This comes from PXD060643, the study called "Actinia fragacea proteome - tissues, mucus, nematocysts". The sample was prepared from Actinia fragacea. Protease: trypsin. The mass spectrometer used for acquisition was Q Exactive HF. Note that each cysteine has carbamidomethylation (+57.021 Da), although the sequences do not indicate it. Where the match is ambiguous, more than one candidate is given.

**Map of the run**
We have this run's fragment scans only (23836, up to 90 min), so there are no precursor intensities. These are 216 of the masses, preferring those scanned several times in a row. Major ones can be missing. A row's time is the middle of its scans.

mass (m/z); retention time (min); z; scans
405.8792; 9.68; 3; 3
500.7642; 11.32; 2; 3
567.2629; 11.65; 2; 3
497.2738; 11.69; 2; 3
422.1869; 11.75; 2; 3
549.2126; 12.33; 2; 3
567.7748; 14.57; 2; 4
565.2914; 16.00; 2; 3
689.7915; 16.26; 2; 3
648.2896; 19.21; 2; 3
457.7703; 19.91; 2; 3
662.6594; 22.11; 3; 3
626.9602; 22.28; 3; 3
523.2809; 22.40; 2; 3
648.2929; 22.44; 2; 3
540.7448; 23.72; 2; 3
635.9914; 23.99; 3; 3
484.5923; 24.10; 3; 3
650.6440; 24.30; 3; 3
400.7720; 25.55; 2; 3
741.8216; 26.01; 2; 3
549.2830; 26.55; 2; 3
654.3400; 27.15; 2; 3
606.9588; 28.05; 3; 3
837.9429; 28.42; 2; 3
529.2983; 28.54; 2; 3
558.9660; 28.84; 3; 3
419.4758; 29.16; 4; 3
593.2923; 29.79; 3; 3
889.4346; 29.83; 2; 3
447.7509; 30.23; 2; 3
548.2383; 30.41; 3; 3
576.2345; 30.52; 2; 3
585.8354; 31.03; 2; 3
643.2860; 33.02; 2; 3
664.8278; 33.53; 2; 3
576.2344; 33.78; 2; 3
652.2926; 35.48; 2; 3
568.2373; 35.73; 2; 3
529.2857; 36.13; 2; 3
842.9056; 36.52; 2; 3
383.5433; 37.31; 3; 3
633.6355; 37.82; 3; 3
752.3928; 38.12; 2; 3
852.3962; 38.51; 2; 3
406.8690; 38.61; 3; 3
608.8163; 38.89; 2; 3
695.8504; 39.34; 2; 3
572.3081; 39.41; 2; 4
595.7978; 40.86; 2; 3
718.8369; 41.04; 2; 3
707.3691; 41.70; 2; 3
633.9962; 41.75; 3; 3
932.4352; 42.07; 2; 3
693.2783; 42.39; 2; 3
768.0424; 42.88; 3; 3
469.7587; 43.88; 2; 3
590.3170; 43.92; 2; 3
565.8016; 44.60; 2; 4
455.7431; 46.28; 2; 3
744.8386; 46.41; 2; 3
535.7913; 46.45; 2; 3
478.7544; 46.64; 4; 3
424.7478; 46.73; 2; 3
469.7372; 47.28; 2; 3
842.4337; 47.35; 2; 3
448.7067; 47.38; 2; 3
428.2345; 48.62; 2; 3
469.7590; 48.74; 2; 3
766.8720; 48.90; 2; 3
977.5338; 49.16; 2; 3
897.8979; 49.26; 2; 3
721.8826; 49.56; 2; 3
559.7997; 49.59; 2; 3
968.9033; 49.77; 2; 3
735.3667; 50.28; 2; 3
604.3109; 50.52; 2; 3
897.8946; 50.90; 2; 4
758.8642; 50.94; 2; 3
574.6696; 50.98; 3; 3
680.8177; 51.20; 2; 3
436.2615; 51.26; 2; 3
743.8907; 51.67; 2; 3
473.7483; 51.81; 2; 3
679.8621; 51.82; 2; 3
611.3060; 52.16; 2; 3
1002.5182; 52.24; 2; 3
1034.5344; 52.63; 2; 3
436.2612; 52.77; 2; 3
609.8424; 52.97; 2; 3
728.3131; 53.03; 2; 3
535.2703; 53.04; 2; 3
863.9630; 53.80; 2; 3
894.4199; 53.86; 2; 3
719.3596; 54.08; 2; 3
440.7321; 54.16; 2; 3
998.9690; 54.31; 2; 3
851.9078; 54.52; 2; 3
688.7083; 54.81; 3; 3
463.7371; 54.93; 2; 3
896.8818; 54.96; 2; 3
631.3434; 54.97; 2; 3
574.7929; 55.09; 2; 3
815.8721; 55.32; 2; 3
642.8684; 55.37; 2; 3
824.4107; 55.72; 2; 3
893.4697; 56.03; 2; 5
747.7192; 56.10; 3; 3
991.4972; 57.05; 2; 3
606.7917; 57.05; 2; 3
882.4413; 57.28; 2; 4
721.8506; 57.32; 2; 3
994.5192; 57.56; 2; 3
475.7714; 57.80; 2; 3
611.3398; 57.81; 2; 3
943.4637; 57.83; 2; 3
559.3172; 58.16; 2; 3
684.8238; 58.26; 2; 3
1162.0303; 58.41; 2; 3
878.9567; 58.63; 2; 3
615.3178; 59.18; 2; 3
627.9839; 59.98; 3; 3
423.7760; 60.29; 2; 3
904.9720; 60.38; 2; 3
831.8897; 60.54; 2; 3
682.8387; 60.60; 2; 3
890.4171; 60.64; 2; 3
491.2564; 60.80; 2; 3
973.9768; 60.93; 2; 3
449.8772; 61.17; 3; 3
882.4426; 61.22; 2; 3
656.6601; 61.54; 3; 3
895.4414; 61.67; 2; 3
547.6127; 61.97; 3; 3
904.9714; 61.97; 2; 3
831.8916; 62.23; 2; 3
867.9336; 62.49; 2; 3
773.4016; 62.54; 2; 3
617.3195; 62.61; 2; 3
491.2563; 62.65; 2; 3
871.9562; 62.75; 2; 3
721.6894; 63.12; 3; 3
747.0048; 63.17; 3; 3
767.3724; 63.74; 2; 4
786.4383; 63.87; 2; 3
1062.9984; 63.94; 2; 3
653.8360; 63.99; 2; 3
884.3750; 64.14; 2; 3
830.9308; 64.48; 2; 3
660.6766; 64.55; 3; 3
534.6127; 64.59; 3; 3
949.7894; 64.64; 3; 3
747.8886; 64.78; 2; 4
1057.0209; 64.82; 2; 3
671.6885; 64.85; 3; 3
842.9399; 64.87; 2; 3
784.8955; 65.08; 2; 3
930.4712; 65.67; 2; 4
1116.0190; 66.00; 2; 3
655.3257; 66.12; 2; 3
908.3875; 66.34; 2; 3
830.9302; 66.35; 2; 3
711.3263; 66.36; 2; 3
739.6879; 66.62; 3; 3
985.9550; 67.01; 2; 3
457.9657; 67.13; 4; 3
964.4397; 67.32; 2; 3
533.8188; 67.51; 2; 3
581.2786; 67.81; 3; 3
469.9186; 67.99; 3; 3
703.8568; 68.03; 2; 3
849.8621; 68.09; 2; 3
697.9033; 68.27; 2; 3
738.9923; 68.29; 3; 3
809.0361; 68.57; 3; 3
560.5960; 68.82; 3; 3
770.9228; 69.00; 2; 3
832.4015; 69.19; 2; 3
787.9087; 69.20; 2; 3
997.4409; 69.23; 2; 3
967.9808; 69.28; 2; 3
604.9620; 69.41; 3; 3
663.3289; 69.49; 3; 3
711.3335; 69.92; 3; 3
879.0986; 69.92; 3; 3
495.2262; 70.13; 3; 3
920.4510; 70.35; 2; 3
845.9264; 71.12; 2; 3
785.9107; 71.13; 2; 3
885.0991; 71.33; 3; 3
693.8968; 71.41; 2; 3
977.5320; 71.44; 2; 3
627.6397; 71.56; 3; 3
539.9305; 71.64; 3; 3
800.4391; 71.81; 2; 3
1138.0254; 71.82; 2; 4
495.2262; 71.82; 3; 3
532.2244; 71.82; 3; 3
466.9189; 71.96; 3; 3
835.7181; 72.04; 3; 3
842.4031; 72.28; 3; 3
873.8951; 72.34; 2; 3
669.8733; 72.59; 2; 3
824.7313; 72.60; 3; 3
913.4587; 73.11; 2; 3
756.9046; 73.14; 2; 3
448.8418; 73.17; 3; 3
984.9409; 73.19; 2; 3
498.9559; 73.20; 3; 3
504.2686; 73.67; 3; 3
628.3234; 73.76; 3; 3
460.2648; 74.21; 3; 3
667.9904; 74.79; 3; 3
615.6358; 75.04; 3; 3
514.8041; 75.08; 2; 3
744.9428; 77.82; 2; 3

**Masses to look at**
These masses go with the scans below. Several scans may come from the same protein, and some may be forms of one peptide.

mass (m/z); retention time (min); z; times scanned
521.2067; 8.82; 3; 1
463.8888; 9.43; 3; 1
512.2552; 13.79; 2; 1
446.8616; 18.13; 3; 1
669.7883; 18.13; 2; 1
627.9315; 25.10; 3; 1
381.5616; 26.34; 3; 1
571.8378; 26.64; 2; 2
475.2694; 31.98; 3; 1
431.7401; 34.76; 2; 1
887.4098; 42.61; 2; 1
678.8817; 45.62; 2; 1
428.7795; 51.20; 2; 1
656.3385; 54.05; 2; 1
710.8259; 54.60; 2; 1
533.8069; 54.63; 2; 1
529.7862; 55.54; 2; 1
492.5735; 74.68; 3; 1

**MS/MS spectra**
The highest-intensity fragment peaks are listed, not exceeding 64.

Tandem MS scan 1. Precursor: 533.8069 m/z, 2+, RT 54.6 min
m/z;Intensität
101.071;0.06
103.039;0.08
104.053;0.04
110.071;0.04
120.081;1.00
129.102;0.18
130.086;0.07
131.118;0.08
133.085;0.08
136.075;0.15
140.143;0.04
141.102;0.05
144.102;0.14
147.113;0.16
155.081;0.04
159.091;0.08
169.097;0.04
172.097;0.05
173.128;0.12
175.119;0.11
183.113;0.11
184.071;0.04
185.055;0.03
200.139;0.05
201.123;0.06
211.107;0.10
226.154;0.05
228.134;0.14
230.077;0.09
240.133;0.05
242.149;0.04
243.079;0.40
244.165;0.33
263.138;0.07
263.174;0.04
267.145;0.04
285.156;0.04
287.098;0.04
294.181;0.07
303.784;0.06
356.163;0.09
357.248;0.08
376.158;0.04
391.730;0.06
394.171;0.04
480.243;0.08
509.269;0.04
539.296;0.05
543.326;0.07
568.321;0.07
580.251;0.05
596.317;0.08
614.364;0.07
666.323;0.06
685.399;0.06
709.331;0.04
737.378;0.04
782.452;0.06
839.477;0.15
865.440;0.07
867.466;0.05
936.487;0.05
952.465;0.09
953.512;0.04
Matched peaks:
147.113	y1 +K
244.165	y2 +P
357.248	y3 +L
543.326	y4 +W
614.364	y5 +A
685.399	y6 +A
782.452	y7 +P
391.730	y7^2
839.477	y8 +G
953.512	y9 +N
228.134	b2 +LN
285.156	b3 +G
129.102	y1-18
130.086	y1-17
226.154	y2-18
936.487	y9-17
211.107	b2-17
267.145	b3-18
200.139	a2
240.133	PAA internal
539.296	PAAWL internal
159.091	immonium W
Candidates, best first: {"LNGPAAWLPK": "very high"}
Protein: Venom prothrombin activator oscutarin-C non-catalytic subunit-like isoform X1 (LOC116301397, A0A6P8IHY9, Actinia tenebrosa)

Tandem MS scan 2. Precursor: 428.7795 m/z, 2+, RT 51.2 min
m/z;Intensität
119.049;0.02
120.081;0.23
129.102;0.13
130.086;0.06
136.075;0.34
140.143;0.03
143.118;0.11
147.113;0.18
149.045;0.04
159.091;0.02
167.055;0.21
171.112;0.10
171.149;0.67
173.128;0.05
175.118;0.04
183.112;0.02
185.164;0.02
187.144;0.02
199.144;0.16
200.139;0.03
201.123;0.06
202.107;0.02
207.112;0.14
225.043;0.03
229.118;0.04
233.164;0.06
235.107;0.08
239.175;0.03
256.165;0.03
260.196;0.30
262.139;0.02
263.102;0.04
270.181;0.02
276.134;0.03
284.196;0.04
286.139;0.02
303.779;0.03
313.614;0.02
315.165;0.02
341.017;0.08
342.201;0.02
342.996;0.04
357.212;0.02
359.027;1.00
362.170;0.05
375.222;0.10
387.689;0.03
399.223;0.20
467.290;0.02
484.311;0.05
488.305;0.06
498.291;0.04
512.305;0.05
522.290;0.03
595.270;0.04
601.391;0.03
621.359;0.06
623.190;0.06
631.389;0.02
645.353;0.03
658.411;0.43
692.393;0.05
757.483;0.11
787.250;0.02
Matched peaks:
147.113	y1 +K
260.196	y2 +I
375.222	y3 +D
488.305	y4 +L
601.391	y5 +I
658.411	y6 +G
757.483	y7 +V
199.144	b2 +VV
256.165	b3 +G
129.102	y1-18
130.086	y1-17
357.212	y3-18
171.149	a2
270.181	VGI internal
284.196	GIL internal
342.201	ILD internal
399.223	GILD internal
Candidates, best first: {"VVGILDIK": "very high"}
Protein: Uncharacterized protein LOC116298394 isoform X1 (LOC116298394, A0A6P8ICG9, Actinia tenebrosa)

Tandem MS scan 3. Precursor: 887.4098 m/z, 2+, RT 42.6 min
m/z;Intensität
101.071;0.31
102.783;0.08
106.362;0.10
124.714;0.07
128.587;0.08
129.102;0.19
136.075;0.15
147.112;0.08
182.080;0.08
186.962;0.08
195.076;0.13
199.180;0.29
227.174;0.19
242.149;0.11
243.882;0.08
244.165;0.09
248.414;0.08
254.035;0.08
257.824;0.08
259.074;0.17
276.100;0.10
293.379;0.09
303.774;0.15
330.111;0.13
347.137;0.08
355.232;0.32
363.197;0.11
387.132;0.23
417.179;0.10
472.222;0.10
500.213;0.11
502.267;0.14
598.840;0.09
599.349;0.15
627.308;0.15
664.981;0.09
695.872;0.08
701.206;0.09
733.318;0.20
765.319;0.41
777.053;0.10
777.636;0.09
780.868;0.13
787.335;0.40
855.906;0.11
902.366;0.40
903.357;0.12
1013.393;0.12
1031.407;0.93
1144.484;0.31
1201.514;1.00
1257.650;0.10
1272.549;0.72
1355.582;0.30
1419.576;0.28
Matched peaks:
363.197	y3 +STR
627.308	y5 +YT
787.335	y6 +C
902.366	y7 +D
1031.407	y8 +E
1144.484	y9 +I
1201.514	y10 +G
1272.549	y11 +A
1419.576	y12 +M[Oxidation]
227.174	b2 +LL
355.232	b3 +Q
502.267	b4 +M[Oxidation]
1013.393	y8-18
1355.582	y12-64
765.319	y13-18^2
199.180	a2
242.149	LQ internal
276.100	QM[Oxidation] internal
347.137	QM[Oxidation]A internal
101.071	immonium Q
136.075	immonium Y
Candidates, best first: {"LLQM[Oxidation]AGIEDCYTSTR": "very high"}
Protein: Small ribosomal subunit protein uS5 (LOC116291172, A0A6P8HCJ6, Actinia tenebrosa)

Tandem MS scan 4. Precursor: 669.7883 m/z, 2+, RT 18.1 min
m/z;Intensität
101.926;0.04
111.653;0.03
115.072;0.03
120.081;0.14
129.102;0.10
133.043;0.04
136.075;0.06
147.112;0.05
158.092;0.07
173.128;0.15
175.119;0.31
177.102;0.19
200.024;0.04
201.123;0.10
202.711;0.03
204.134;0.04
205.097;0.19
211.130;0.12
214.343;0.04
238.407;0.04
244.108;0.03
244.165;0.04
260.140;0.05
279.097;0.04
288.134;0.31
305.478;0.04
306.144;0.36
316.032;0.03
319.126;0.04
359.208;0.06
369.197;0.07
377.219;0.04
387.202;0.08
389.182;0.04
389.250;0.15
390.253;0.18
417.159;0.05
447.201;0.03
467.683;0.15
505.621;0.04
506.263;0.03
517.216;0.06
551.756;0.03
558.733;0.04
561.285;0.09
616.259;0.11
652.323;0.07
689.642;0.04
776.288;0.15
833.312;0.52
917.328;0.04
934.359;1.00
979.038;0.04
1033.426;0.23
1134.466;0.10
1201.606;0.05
Matched peaks:
175.119	y1 +R
369.197	y3 +GH
616.259	y5 +SC
776.288	y6 +C
833.312	y7 +G
417.159	y7^2
934.359	y8 +T
467.683	y8^2
1033.426	y9 +V
517.216	y9^2
1134.466	y10 +T
205.097	b2 +GF
306.144	b3 +T
506.263	b5 +VT
158.092	y1-17
917.328	y8-17
558.733	y10-18^2
288.134	b3-18
387.202	b4-18
177.102	a2
173.128	TV-28 internal
201.123	TV internal
120.081	immonium F
133.043	immonium C(cam)
Candidates, best first: {"GFTVTGCSCGHR": "very high"}
Protein: Collagen alpha-1(XIII) chain-like (LOC116304835, A0A6P8IWS6, Actinia tenebrosa)

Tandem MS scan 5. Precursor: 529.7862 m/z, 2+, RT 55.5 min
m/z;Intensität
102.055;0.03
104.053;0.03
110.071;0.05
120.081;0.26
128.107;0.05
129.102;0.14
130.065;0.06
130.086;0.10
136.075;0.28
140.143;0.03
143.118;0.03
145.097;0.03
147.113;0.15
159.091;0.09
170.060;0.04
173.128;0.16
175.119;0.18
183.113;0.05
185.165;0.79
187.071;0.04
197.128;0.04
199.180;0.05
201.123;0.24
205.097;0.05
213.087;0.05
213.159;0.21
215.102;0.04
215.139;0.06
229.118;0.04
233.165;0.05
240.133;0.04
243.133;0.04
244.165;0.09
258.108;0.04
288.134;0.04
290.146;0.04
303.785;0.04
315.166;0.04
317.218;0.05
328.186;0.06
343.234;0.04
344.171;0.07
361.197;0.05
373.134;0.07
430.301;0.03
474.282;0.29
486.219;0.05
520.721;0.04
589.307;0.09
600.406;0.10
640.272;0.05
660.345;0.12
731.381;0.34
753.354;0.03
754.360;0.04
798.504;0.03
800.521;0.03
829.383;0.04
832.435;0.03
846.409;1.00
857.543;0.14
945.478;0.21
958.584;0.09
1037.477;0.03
Matched peaks:
175.119	y1 +R
361.197	y2 +W
474.282	y3 +L
589.307	y4 +D
660.345	y5 +A
731.381	y6 +A
846.409	y7 +D
945.478	y8 +V
213.159	b2 +IV
328.186	b3 +D
344.171	y2-17
829.383	y7-17
185.165	a2
187.071	DA internal
215.102	VD internal
229.118	DL internal
258.108	DAA internal
373.134	DAAD internal
159.091	immonium W
Candidates, best first: {"IVDAADLWR": "very high"}
Protein: Peroxiredoxin-like 2A (LOC116306815, A0A6P8J5V8, Actinia tenebrosa)
Likely interfering peptide: VTGSIGLLGIK, 2+, precursor 529.33. Ions: y1 147.113, b2 201.123, y3 317.218, y4 430.301, y6 600.406, y8 800.521, y9 857.543

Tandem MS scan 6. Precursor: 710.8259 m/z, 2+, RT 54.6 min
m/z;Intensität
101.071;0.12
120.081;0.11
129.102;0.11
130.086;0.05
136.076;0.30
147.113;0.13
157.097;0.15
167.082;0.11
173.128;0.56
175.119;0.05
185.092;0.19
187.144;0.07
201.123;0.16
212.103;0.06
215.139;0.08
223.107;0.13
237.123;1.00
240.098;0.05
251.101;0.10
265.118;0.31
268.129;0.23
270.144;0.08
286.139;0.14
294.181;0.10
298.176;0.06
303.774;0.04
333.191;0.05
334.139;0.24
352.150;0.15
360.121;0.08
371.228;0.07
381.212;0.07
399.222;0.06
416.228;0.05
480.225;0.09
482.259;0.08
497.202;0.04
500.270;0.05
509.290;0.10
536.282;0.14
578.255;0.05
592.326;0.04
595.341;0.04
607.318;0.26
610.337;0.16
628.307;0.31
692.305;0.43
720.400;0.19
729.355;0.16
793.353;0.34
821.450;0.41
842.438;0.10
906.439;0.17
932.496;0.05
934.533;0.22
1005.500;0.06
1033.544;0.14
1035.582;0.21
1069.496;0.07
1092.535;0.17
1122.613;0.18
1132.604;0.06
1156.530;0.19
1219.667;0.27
Matched peaks:
147.113	y1 +K
333.191	y2 +W
480.225	y3 +M[Oxidation]
692.305	y5 +PD
793.353	y6 +T
906.439	y7 +L
1069.496	y8 +Y
1156.530	y9 +S
265.118	b2 +TY
352.150	b3 +S
129.102	y1-18
130.086	y1-17
416.228	y3-64
628.307	y5-64
729.355	y6-64
842.438	y7-64
1005.500	y8-64
1092.535	y9-64
334.139	b3-18
497.202	b4-18
237.123	a2
360.121	PDM[Oxidation] internal
136.076	immonium Y
Candidates, best first: {"TYSYLTPDM[Oxidation]WK": "very high"}
Protein: Small ribosomal subunit protein uS5 (LOC116291172, A0A6P8HCJ6, Actinia tenebrosa)
Likely interfering peptide: TVPSTLTIANQFK, 2+, precursor 710.40. Ions: b2 201.123, y2 294.181, b3 298.176, y4 536.282, y5 607.318, y6 720.400, y7 821.450, y8 934.533, y9 1035.582, y10 1122.613, y11 1219.667

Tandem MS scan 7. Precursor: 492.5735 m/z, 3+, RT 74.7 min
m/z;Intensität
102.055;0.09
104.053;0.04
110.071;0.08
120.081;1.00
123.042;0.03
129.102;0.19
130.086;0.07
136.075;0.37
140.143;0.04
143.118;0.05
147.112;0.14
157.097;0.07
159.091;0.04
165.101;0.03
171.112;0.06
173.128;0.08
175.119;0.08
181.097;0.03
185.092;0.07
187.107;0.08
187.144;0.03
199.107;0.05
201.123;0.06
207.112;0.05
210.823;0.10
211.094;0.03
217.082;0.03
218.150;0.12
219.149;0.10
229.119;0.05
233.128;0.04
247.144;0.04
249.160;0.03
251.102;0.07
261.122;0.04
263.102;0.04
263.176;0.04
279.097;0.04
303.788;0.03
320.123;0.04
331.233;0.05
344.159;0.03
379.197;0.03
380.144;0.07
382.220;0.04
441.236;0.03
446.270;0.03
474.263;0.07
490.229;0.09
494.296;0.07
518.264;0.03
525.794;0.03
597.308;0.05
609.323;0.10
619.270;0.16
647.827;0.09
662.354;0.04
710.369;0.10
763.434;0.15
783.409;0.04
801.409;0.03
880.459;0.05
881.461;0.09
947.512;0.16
Matched peaks:
147.112	y1 +K
218.150	y2 +A
331.233	y3 +L
494.296	y4 +Y
609.323	y5 +D
710.369	y6 +T
199.107	b2 +TP
490.229	b4 +YQ
619.270	b5 +E
129.102	y1-18
130.086	y1-17
201.123	y2-17
181.097	b2-18
344.159	b3-18
171.112	a2
217.082	TD internal
233.128	PY-28 internal
251.102	DY-28 internal
261.122	PY internal
279.097	DY internal
380.144	TDY internal
102.055	immonium E
120.081	immonium F
136.075	immonium Y
Candidates, best first: {"TPYQEFTDYLAK": "very high"}
Protein: Small ribosomal subunit protein uS5 (LOC116291172, A0A6P8HCJ6, Actinia tenebrosa)

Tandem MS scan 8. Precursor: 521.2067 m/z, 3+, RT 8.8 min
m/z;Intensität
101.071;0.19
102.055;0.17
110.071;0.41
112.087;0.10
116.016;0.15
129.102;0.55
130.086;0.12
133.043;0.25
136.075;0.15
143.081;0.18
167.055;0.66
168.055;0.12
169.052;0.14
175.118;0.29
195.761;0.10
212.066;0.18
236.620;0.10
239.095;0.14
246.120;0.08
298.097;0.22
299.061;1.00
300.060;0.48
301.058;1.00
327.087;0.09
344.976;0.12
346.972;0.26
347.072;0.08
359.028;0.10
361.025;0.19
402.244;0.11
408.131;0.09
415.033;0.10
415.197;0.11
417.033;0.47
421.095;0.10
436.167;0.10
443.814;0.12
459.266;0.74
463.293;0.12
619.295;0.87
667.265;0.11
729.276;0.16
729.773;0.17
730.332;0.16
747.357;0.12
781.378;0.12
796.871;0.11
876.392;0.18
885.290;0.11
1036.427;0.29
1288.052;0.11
Matched peaks:
175.118	y1 +R
402.244	y3 +NL
459.266	y4 +G
619.295	y5 +C
747.357	y6 +Q
876.392	y7 +E
1036.427	y8 +C
667.265	y10^2 +CH
408.131	b6^2
730.332	y6-17
212.066	b2-17
101.071	immonium Q
102.055	immonium E
110.071	immonium H
112.087	immonium R-17
133.043	immonium C(cam)
Candidates, best first: {"NNCHCEQCGNLR": "very high"}
Protein: Uncharacterized protein LOC116298394 isoform X1 (LOC116298394, A0A6P8ICG9, Actinia tenebrosa)

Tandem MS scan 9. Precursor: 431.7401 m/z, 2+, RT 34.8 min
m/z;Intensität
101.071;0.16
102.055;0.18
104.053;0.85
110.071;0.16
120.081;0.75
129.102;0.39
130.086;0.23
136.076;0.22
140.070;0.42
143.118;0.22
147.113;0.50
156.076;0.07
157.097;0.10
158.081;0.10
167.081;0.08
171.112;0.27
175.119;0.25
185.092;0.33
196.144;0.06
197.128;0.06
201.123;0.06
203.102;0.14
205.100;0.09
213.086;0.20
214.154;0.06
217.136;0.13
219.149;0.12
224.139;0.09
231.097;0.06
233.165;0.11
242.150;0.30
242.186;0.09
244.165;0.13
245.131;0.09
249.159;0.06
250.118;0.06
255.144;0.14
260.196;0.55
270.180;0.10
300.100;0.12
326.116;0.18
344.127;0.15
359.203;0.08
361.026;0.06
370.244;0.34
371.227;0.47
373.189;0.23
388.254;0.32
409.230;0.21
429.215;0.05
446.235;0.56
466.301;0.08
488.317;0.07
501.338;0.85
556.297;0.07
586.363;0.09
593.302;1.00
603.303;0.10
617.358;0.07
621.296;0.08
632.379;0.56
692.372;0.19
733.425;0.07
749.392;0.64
Matched peaks:
175.119	y1 +R
359.203	y3 +SP
446.235	y4 +S
593.302	y5 +F
692.372	y6 +V
749.392	y7 +G
171.112	b2 +LG
270.180	b3 +V
255.144	y2-17
143.118	a2
242.186	a3
120.081	immonium F
Candidates, best first: {"LGVFSSPR": "high"}
Protein: 3-mercaptopyruvate sulfurtransferase-like (LOC116288800, A0A6P8HFY5, Actinia tenebrosa)
Likely interfering peptide: ETMLQLK, 2+, precursor 431.74. Ions: y1 147.113, b2 231.097, y2 260.196, y3 388.254, y4 501.338, y5 632.379, y6 733.425

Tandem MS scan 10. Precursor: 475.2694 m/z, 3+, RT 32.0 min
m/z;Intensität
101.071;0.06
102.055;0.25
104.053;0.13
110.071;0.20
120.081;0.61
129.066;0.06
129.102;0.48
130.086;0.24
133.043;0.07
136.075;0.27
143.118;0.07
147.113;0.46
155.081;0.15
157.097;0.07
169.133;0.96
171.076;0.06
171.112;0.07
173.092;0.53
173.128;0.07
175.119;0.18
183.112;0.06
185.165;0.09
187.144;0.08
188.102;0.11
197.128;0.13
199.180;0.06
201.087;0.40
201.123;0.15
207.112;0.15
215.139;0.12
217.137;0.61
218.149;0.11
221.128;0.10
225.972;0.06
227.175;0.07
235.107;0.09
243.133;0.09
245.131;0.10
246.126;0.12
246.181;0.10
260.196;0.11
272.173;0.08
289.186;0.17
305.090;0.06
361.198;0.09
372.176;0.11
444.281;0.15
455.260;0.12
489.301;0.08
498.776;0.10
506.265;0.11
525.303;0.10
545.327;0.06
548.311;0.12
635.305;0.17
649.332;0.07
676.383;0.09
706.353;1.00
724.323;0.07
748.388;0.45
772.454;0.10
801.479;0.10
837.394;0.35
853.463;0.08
Matched peaks:
147.113	y1 +K
260.196	y2 +I
444.281	y4 +PS
545.327	y5 +T
772.454	y7 +NL
455.260	y8^2 +H
498.776	y9^2 +S
548.311	y10^2 +V
129.102	y1-18
130.086	y1-17
188.102	a2
110.071	immonium H
Candidates, best first: {"NTIVSHNLTPSIK": "very high"}
Protein: Venom prothrombin activator oscutarin-C non-catalytic subunit-like isoform X1 (LOC116301397, A0A6P8IHY9, Actinia tenebrosa)

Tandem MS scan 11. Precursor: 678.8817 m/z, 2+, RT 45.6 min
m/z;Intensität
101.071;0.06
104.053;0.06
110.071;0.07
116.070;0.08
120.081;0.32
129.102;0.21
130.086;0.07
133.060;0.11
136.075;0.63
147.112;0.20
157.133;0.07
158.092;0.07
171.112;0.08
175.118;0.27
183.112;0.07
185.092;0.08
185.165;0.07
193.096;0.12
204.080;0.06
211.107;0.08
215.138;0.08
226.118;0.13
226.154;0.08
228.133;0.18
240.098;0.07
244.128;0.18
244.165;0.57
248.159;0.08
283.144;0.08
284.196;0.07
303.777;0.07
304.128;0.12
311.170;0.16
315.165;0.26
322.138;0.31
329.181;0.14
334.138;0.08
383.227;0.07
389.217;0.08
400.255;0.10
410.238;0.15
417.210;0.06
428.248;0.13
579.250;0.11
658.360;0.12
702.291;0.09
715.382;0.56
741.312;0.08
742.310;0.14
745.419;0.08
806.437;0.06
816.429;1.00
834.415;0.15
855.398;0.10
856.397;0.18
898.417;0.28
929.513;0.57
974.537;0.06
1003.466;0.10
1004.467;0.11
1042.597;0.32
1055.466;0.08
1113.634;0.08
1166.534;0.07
Matched peaks:
175.118	y1 +R
658.360	y7
715.382	y8 +G
816.429	y9 +T
929.513	y10 +I
1042.597	y11 +L
1113.634	y12 +A
244.128	b3 +GSV
315.165	b4 +A
428.248	b5 +L
158.092	y1-17
226.118	b3-18
410.238	b5-18
400.255	a5
228.133	GIG internal
284.196	VAL internal
329.181	ITGG internal
101.071	immonium Q
Candidates, best first: {"GSVALITGGAQGIGR": "very high"}
Protein: 15-hydroxyprostaglandin dehydrogenase [NAD(+)] (LOC116289812, A0A6P8HBU8, Actinia tenebrosa)

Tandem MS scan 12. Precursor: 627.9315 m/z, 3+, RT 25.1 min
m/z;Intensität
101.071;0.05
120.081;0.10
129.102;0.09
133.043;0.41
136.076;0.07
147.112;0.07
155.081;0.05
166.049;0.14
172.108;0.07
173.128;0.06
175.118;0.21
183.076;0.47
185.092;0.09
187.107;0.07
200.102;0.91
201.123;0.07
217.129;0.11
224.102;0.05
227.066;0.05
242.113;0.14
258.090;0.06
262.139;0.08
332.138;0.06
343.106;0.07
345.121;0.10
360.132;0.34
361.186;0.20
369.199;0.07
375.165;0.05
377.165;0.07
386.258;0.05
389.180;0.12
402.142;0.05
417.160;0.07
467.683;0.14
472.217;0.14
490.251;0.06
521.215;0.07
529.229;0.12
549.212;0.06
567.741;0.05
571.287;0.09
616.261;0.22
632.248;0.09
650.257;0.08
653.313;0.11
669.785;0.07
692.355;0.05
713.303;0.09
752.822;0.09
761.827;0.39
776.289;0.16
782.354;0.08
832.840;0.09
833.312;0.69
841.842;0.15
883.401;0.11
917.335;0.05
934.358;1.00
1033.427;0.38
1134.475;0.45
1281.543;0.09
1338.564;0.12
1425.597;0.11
Relative to scan 4, the neutral mass is about 543.21 Da heavier. The peaks in common include that scan's y5, y6, y7, y7^2, y8, y8^2, y9 and y10.
Matched peaks:
175.118	y1 +R
369.199	y3 +GH
529.229	y4 +C
616.261	y5 +S
776.289	y6 +C
833.312	y7 +G
417.160	y7^2
934.358	y8 +T
467.683	y8^2
1033.427	y9 +V
1134.475	y10 +T
567.741	y10^2
1281.543	y11 +F
1338.564	y12 +G
669.785	y12^2
1425.597	y13 +S
713.303	y13^2
761.827	y14^2 +P
841.842	y15^2 +C
200.102	b2 +AQ
360.132	b3 +C
917.335	y8-17
752.822	y14-18^2
832.840	y15-18^2
183.076	b2-17
343.106	b3-17
172.108	a2
332.138	a3
173.128	TV-28 internal
185.092	PS internal
201.123	TV internal
224.102	PSG-18 internal
242.113	PSG internal
258.090	CP internal
345.121	CPS internal
389.180	PSGF internal
402.142	CPSG internal
101.071	immonium Q
120.081	immonium F
133.043	immonium C(cam)
Candidates, best first: {"AQCPSGFTVTGCSCGHR": "very high"}
Protein: Collagen alpha-1(XIII) chain-like (LOC116304835, A0A6P8IWS6, Actinia tenebrosa)

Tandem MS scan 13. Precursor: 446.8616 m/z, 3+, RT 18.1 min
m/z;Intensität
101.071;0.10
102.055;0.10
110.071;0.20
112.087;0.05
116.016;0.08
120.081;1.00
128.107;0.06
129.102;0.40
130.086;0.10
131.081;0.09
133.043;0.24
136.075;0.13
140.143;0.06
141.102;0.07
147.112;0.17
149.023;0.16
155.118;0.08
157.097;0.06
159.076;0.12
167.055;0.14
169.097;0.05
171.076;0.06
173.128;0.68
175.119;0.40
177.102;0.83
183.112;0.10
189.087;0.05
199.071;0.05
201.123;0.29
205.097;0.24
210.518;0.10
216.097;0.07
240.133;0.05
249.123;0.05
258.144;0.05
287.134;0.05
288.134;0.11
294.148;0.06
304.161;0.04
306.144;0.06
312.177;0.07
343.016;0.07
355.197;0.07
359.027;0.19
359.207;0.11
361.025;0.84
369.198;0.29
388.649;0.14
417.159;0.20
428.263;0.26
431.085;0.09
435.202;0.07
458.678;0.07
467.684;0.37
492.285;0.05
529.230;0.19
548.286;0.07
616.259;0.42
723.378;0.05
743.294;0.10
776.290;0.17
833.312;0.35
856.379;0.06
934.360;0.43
Same neutral mass as scan 4, in a different charge state and at about the same time. Recurring here: scan 4's y1, y3, y5, y6, y7, y7^2, y8 and y8^2.
Matched peaks:
175.119	y1 +R
312.177	y2 +H
369.198	y3 +G
529.230	y4 +C
616.259	y5 +S
776.290	y6 +C
388.649	y6^2
833.312	y7 +G
417.159	y7^2
934.360	y8 +T
467.684	y8^2
205.097	b2 +GF
306.144	b3 +T
458.678	y8-18^2
288.134	b3-18
177.102	a2
131.081	TG-28 internal
159.076	TG internal
173.128	TV-28 internal
183.112	TV-18 internal
201.123	TV internal
240.133	VTG-18 internal
249.123	FT internal
258.144	VTG internal
110.071	immonium H
112.087	immonium R-17
120.081	immonium F
133.043	immonium C(cam)
Candidates, best first: {"GFTVTGCSCGHR": "very high"}
Protein: Collagen alpha-1(XIII) chain-like (LOC116304835, A0A6P8IWS6, Actinia tenebrosa)

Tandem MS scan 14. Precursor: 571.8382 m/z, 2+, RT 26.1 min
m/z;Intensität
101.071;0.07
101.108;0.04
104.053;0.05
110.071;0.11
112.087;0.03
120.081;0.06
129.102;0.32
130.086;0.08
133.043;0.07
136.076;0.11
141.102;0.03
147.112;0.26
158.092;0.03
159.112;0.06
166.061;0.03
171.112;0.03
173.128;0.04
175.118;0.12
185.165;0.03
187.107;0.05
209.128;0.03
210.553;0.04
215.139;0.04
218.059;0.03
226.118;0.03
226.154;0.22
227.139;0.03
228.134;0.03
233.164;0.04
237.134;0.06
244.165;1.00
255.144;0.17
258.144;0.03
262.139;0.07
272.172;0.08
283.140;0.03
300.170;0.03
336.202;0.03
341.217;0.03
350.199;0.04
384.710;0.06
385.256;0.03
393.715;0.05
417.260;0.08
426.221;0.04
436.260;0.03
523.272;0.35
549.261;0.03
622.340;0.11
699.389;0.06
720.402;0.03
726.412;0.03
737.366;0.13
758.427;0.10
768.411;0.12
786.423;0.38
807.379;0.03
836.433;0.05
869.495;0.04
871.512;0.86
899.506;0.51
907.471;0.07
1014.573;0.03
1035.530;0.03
Matched peaks:
147.112	y1 +K
244.165	y2 +P
726.412	y7
417.260	b3 +IFR
699.389	b6 +PGQ
350.199	b6^2
786.423	b7 +S
393.715	b7^2
899.506	b8 +I
129.102	y1-18
130.086	y1-17
226.154	y2-18
227.139	y2-17
768.411	b7-18
384.710	b7-18^2
233.164	a2
758.427	a7
871.512	a8
283.140	PGQ internal
101.071	immonium Q
101.108	immonium K
112.087	immonium R-17
120.081	immonium F
Candidates, best first: {"IFRPGQSIPK": "very high"}
Protein: Collagen alpha-1(XIII) chain-like (LOC116304835, A0A6P8IWS6, Actinia tenebrosa)

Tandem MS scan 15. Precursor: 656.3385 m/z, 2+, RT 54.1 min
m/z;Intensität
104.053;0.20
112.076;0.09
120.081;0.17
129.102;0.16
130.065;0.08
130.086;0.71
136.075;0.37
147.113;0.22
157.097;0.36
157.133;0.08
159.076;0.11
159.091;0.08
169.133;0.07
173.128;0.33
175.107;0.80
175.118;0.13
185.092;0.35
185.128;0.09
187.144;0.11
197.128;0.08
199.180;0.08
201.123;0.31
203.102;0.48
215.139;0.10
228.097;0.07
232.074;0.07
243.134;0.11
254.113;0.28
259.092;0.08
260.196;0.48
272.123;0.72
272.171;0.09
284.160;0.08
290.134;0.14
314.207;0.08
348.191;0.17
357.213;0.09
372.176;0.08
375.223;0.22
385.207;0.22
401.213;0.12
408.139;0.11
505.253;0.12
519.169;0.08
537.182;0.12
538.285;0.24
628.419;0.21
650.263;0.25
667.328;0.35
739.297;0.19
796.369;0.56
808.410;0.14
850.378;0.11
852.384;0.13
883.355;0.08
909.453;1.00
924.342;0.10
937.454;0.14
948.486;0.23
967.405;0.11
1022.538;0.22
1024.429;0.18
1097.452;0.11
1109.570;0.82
Matched peaks:
147.113	y1 +K
260.196	y2 +I
375.223	y3 +D
538.285	y4 +Y
667.328	y5 +E
796.369	y6 +E
909.453	y7 +L
1022.538	y8 +I
1109.570	y9 +S
203.102	b2 +TT
290.134	b3 +S
937.454	b8
129.102	y1-18
130.086	y1-17
357.213	y3-18
185.092	b2-18
272.123	b3-18
385.207	b4-18
175.107	a2
173.128	SI-28 internal
201.123	SI internal
215.139	LE-28 internal
243.134	LE internal
259.092	EE internal
314.207	SIL internal
372.176	LEE internal
408.139	EYD internal
537.182	EEYD internal
136.075	immonium Y
Candidates, best first: {"TTSILEEYDIK": "very high"}
Protein: Ribosomal protein S6 kinase (LOC116305820, A0A6P8IWA5, Actinia tenebrosa)

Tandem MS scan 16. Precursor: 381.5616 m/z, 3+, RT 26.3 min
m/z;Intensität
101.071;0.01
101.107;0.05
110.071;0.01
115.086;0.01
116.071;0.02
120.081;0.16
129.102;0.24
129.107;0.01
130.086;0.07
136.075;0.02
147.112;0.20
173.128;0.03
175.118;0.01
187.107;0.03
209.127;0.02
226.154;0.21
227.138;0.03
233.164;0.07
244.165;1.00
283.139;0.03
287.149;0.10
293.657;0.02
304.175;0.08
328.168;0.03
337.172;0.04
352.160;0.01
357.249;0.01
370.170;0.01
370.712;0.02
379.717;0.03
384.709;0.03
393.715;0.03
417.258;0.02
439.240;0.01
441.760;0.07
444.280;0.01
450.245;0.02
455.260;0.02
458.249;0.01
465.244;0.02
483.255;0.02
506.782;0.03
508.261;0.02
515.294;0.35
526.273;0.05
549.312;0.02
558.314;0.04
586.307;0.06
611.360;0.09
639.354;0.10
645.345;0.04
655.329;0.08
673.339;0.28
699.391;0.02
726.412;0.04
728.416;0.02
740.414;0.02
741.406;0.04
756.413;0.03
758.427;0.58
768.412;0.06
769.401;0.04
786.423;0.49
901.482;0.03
Same neutral mass as scan 14, at another charge and at about the same time. Recurring here: scan 14's b3, b6, b7, b7^2, y1, y2 and y7.
Matched peaks:
147.112	y1 +K
244.165	y2 +P
357.249	y3 +I
444.280	y4 +S
726.412	y7 +PGQ
441.760	y8^2 +R
515.294	y9^2 +F
417.258	b3 +IFR
699.391	b6 +PGQ
786.423	b7 +S
393.715	b7^2
129.102	y1-18
130.086	y1-17
226.154	y2-18
227.138	y2-17
506.782	y9-17^2
768.412	b7-18
769.401	b7-17
384.709	b7-18^2
233.164	a2
758.427	a7
283.139	PGQ internal
304.175	FR internal
370.170	PGQS internal
439.240	RPGQ internal
458.249	FRPG internal
483.255	PGQSI internal
101.071	immonium Q
101.107	immonium K
120.081	immonium F
Candidates, best first: {"IFRPGQSIPK": "very high"}
Protein: Collagen alpha-1(XIII) chain-like (LOC116304835, A0A6P8IWS6, Actinia tenebrosa)

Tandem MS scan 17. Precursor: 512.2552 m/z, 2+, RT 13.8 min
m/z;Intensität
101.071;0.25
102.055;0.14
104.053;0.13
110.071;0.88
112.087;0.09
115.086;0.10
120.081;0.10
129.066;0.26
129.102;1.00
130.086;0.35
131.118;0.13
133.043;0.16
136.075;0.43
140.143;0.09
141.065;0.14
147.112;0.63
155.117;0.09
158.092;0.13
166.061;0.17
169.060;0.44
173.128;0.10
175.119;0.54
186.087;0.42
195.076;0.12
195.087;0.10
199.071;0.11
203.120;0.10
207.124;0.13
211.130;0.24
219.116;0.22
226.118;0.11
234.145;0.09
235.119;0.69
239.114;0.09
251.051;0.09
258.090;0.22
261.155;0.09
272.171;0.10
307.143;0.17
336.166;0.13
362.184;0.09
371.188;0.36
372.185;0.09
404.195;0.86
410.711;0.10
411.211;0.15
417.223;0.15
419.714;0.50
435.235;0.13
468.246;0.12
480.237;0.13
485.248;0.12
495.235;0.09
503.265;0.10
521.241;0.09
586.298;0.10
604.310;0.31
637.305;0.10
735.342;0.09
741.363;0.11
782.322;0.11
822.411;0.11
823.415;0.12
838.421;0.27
Matched peaks:
147.112	y1 +K
307.143	y2 +C
404.195	y3 +P
503.265	y4 +V
604.310	y5 +T
741.363	y6 +H
371.188	y6^2
838.421	y7 +P
419.714	y7^2
186.087	b2 +GQ
521.241	b5 +PHT
129.102	y1-18
130.086	y1-17
586.298	y5-18
362.184	y6-18^2
410.711	y7-18^2
169.060	b2-17
158.092	a2
207.124	PH-28 internal
226.118	QP internal
235.119	PH internal
239.114	HT internal
258.090	PC internal
336.166	PHT internal
435.235	PHTV internal
101.071	immonium Q
110.071	immonium H
133.043	immonium C(cam)
Candidates, best first: {"GQPHTVPCK": "very high"}
Protein: Small ribosomal subunit protein uS5 (LOC116291172, A0A6P8HCJ6, Actinia tenebrosa)

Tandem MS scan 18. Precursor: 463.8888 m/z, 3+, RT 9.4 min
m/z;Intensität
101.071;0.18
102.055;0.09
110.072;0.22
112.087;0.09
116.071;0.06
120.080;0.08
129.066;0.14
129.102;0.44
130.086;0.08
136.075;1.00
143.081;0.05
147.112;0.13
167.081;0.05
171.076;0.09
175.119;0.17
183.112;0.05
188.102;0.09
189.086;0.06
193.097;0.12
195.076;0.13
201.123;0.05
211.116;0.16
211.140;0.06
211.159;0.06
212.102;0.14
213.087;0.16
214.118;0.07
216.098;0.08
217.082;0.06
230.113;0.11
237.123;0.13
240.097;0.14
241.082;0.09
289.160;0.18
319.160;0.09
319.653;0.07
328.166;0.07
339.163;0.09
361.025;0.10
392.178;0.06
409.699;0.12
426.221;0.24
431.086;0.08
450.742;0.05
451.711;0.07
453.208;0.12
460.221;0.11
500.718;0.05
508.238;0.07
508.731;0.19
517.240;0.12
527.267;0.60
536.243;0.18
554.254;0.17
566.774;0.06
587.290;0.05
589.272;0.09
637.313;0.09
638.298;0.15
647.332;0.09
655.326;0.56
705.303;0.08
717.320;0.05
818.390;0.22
Matched peaks:
175.119	y1 +R
289.160	y2 +N
426.221	y3 +H
527.267	y4 +T
655.326	y5 +Q
328.166	y5^2
818.390	y6 +Y
409.699	y6^2
460.221	y7^2 +T
517.240	y8^2 +N
566.774	y9^2 +V
637.313	y5-18
638.298	y5-17
319.160	y5-18^2
319.653	y5-17^2
451.711	y7-17^2
508.238	y8-18^2
508.731	y8-17^2
240.097	b2-18
241.082	b2-17
339.163	b3-18
453.208	b4-18
554.254	b5-18
717.320	b6-18
101.071	a1
230.113	a2
188.102	NT-28 internal
214.118	VN internal
216.098	NT internal
102.055	immonium E
110.072	immonium H
112.087	immonium R-17
136.075	immonium Y
Candidates, best first: {"QEVNTYQTHNR": "very high"}
Protein: Enhancer of mRNA-decapping protein 4-like isoform X1 (LOC116289775, A0A6P8H813, Actinia tenebrosa)

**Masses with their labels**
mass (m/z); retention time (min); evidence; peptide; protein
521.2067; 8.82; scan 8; NNCHCEQCGNLR; Uncharacterized protein LOC116298394 isoform X1 (A0A6P8ICG9)
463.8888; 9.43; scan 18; QEVNTYQTHNR; Enhancer of mRNA-decapping protein 4-like isoform X1 (A0A6P8H813)
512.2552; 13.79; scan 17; GQPHTVPCK; Small ribosomal subunit protein uS5 (A0A6P8HCJ6)
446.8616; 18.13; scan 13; GFTVTGCSCGHR; Collagen alpha-1(XIII) chain-like (A0A6P8IWS6)
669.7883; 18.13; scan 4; GFTVTGCSCGHR; Collagen alpha-1(XIII) chain-like (A0A6P8IWS6)
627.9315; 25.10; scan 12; AQCPSGFTVTGCSCGHR; Collagen alpha-1(XIII) chain-like (A0A6P8IWS6)
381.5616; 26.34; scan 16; IFRPGQSIPK; Collagen alpha-1(XIII) chain-like (A0A6P8IWS6)
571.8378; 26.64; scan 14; IFRPGQSIPK; Collagen alpha-1(XIII) chain-like (A0A6P8IWS6)
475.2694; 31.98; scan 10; NTIVSHNLTPSIK; Venom prothrombin activator oscutarin-C non-catalytic subunit-like isoform X1 (A0A6P8IHY9)
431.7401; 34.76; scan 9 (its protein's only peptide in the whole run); LGVFSSPR; 3-mercaptopyruvate sulfurtransferase-like (A0A6P8HFY5) (rests on one peptide)
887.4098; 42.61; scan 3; LLQM[Oxidation]AGIEDCYTSTR; Small ribosomal subunit protein uS5 (A0A6P8HCJ6)
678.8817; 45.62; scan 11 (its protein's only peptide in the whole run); GSVALITGGAQGIGR; 15-hydroxyprostaglandin dehydrogenase [NAD(+)] (A0A6P8HBU8) (rests on one peptide)
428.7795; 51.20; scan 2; VVGILDIK; Uncharacterized protein LOC116298394 isoform X1 (A0A6P8ICG9)
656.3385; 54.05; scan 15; TTSILEEYDIK; Ribosomal protein S6 kinase (A0A6P8IWA5)
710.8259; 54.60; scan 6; TYSYLTPDM[Oxidation]WK; Small ribosomal subunit protein uS5 (A0A6P8HCJ6)
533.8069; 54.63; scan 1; LNGPAAWLPK; Venom prothrombin activator oscutarin-C non-catalytic subunit-like isoform X1 (A0A6P8IHY9)
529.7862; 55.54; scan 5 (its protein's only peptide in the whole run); IVDAADLWR; Peroxiredoxin-like 2A (A0A6P8J5V8) (rests on one peptide)
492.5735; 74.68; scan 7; TPYQEFTDYLAK; Small ribosomal subunit protein uS5 (A0A6P8HCJ6)

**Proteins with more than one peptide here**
- Scans 1 and 10: 2 peptides of Venom prothrombin activator oscutarin-C non-catalytic subunit-like isoform X1 (LOC116301397, A0A6P8IHY9, Actinia tenebrosa). These scans cover residues 224-236 and 450-459 of its 542 residues.
- Scans 2 and 8: 2 peptides of Uncharacterized protein LOC116298394 isoform X1 (LOC116298394, A0A6P8ICG9, Actinia tenebrosa). These scans cover residues 188-195 and 423-434 of its 434 residues.
- Scans 3, 6, 7 and 17: 4 peptides of Small ribosomal subunit protein uS5 (LOC116291172, A0A6P8HCJ6, Actinia tenebrosa). These scans cover residues 159-167, 197-211, 231-241 and 248-259 of its 276 residues.
- Scans 4, 12, 13, 14 and 16: 3 peptides of Collagen alpha-1(XIII) chain-like (LOC116304835, A0A6P8IWS6, Actinia tenebrosa). These scans cover residues 85-94 and 208-224 of its 252 residues.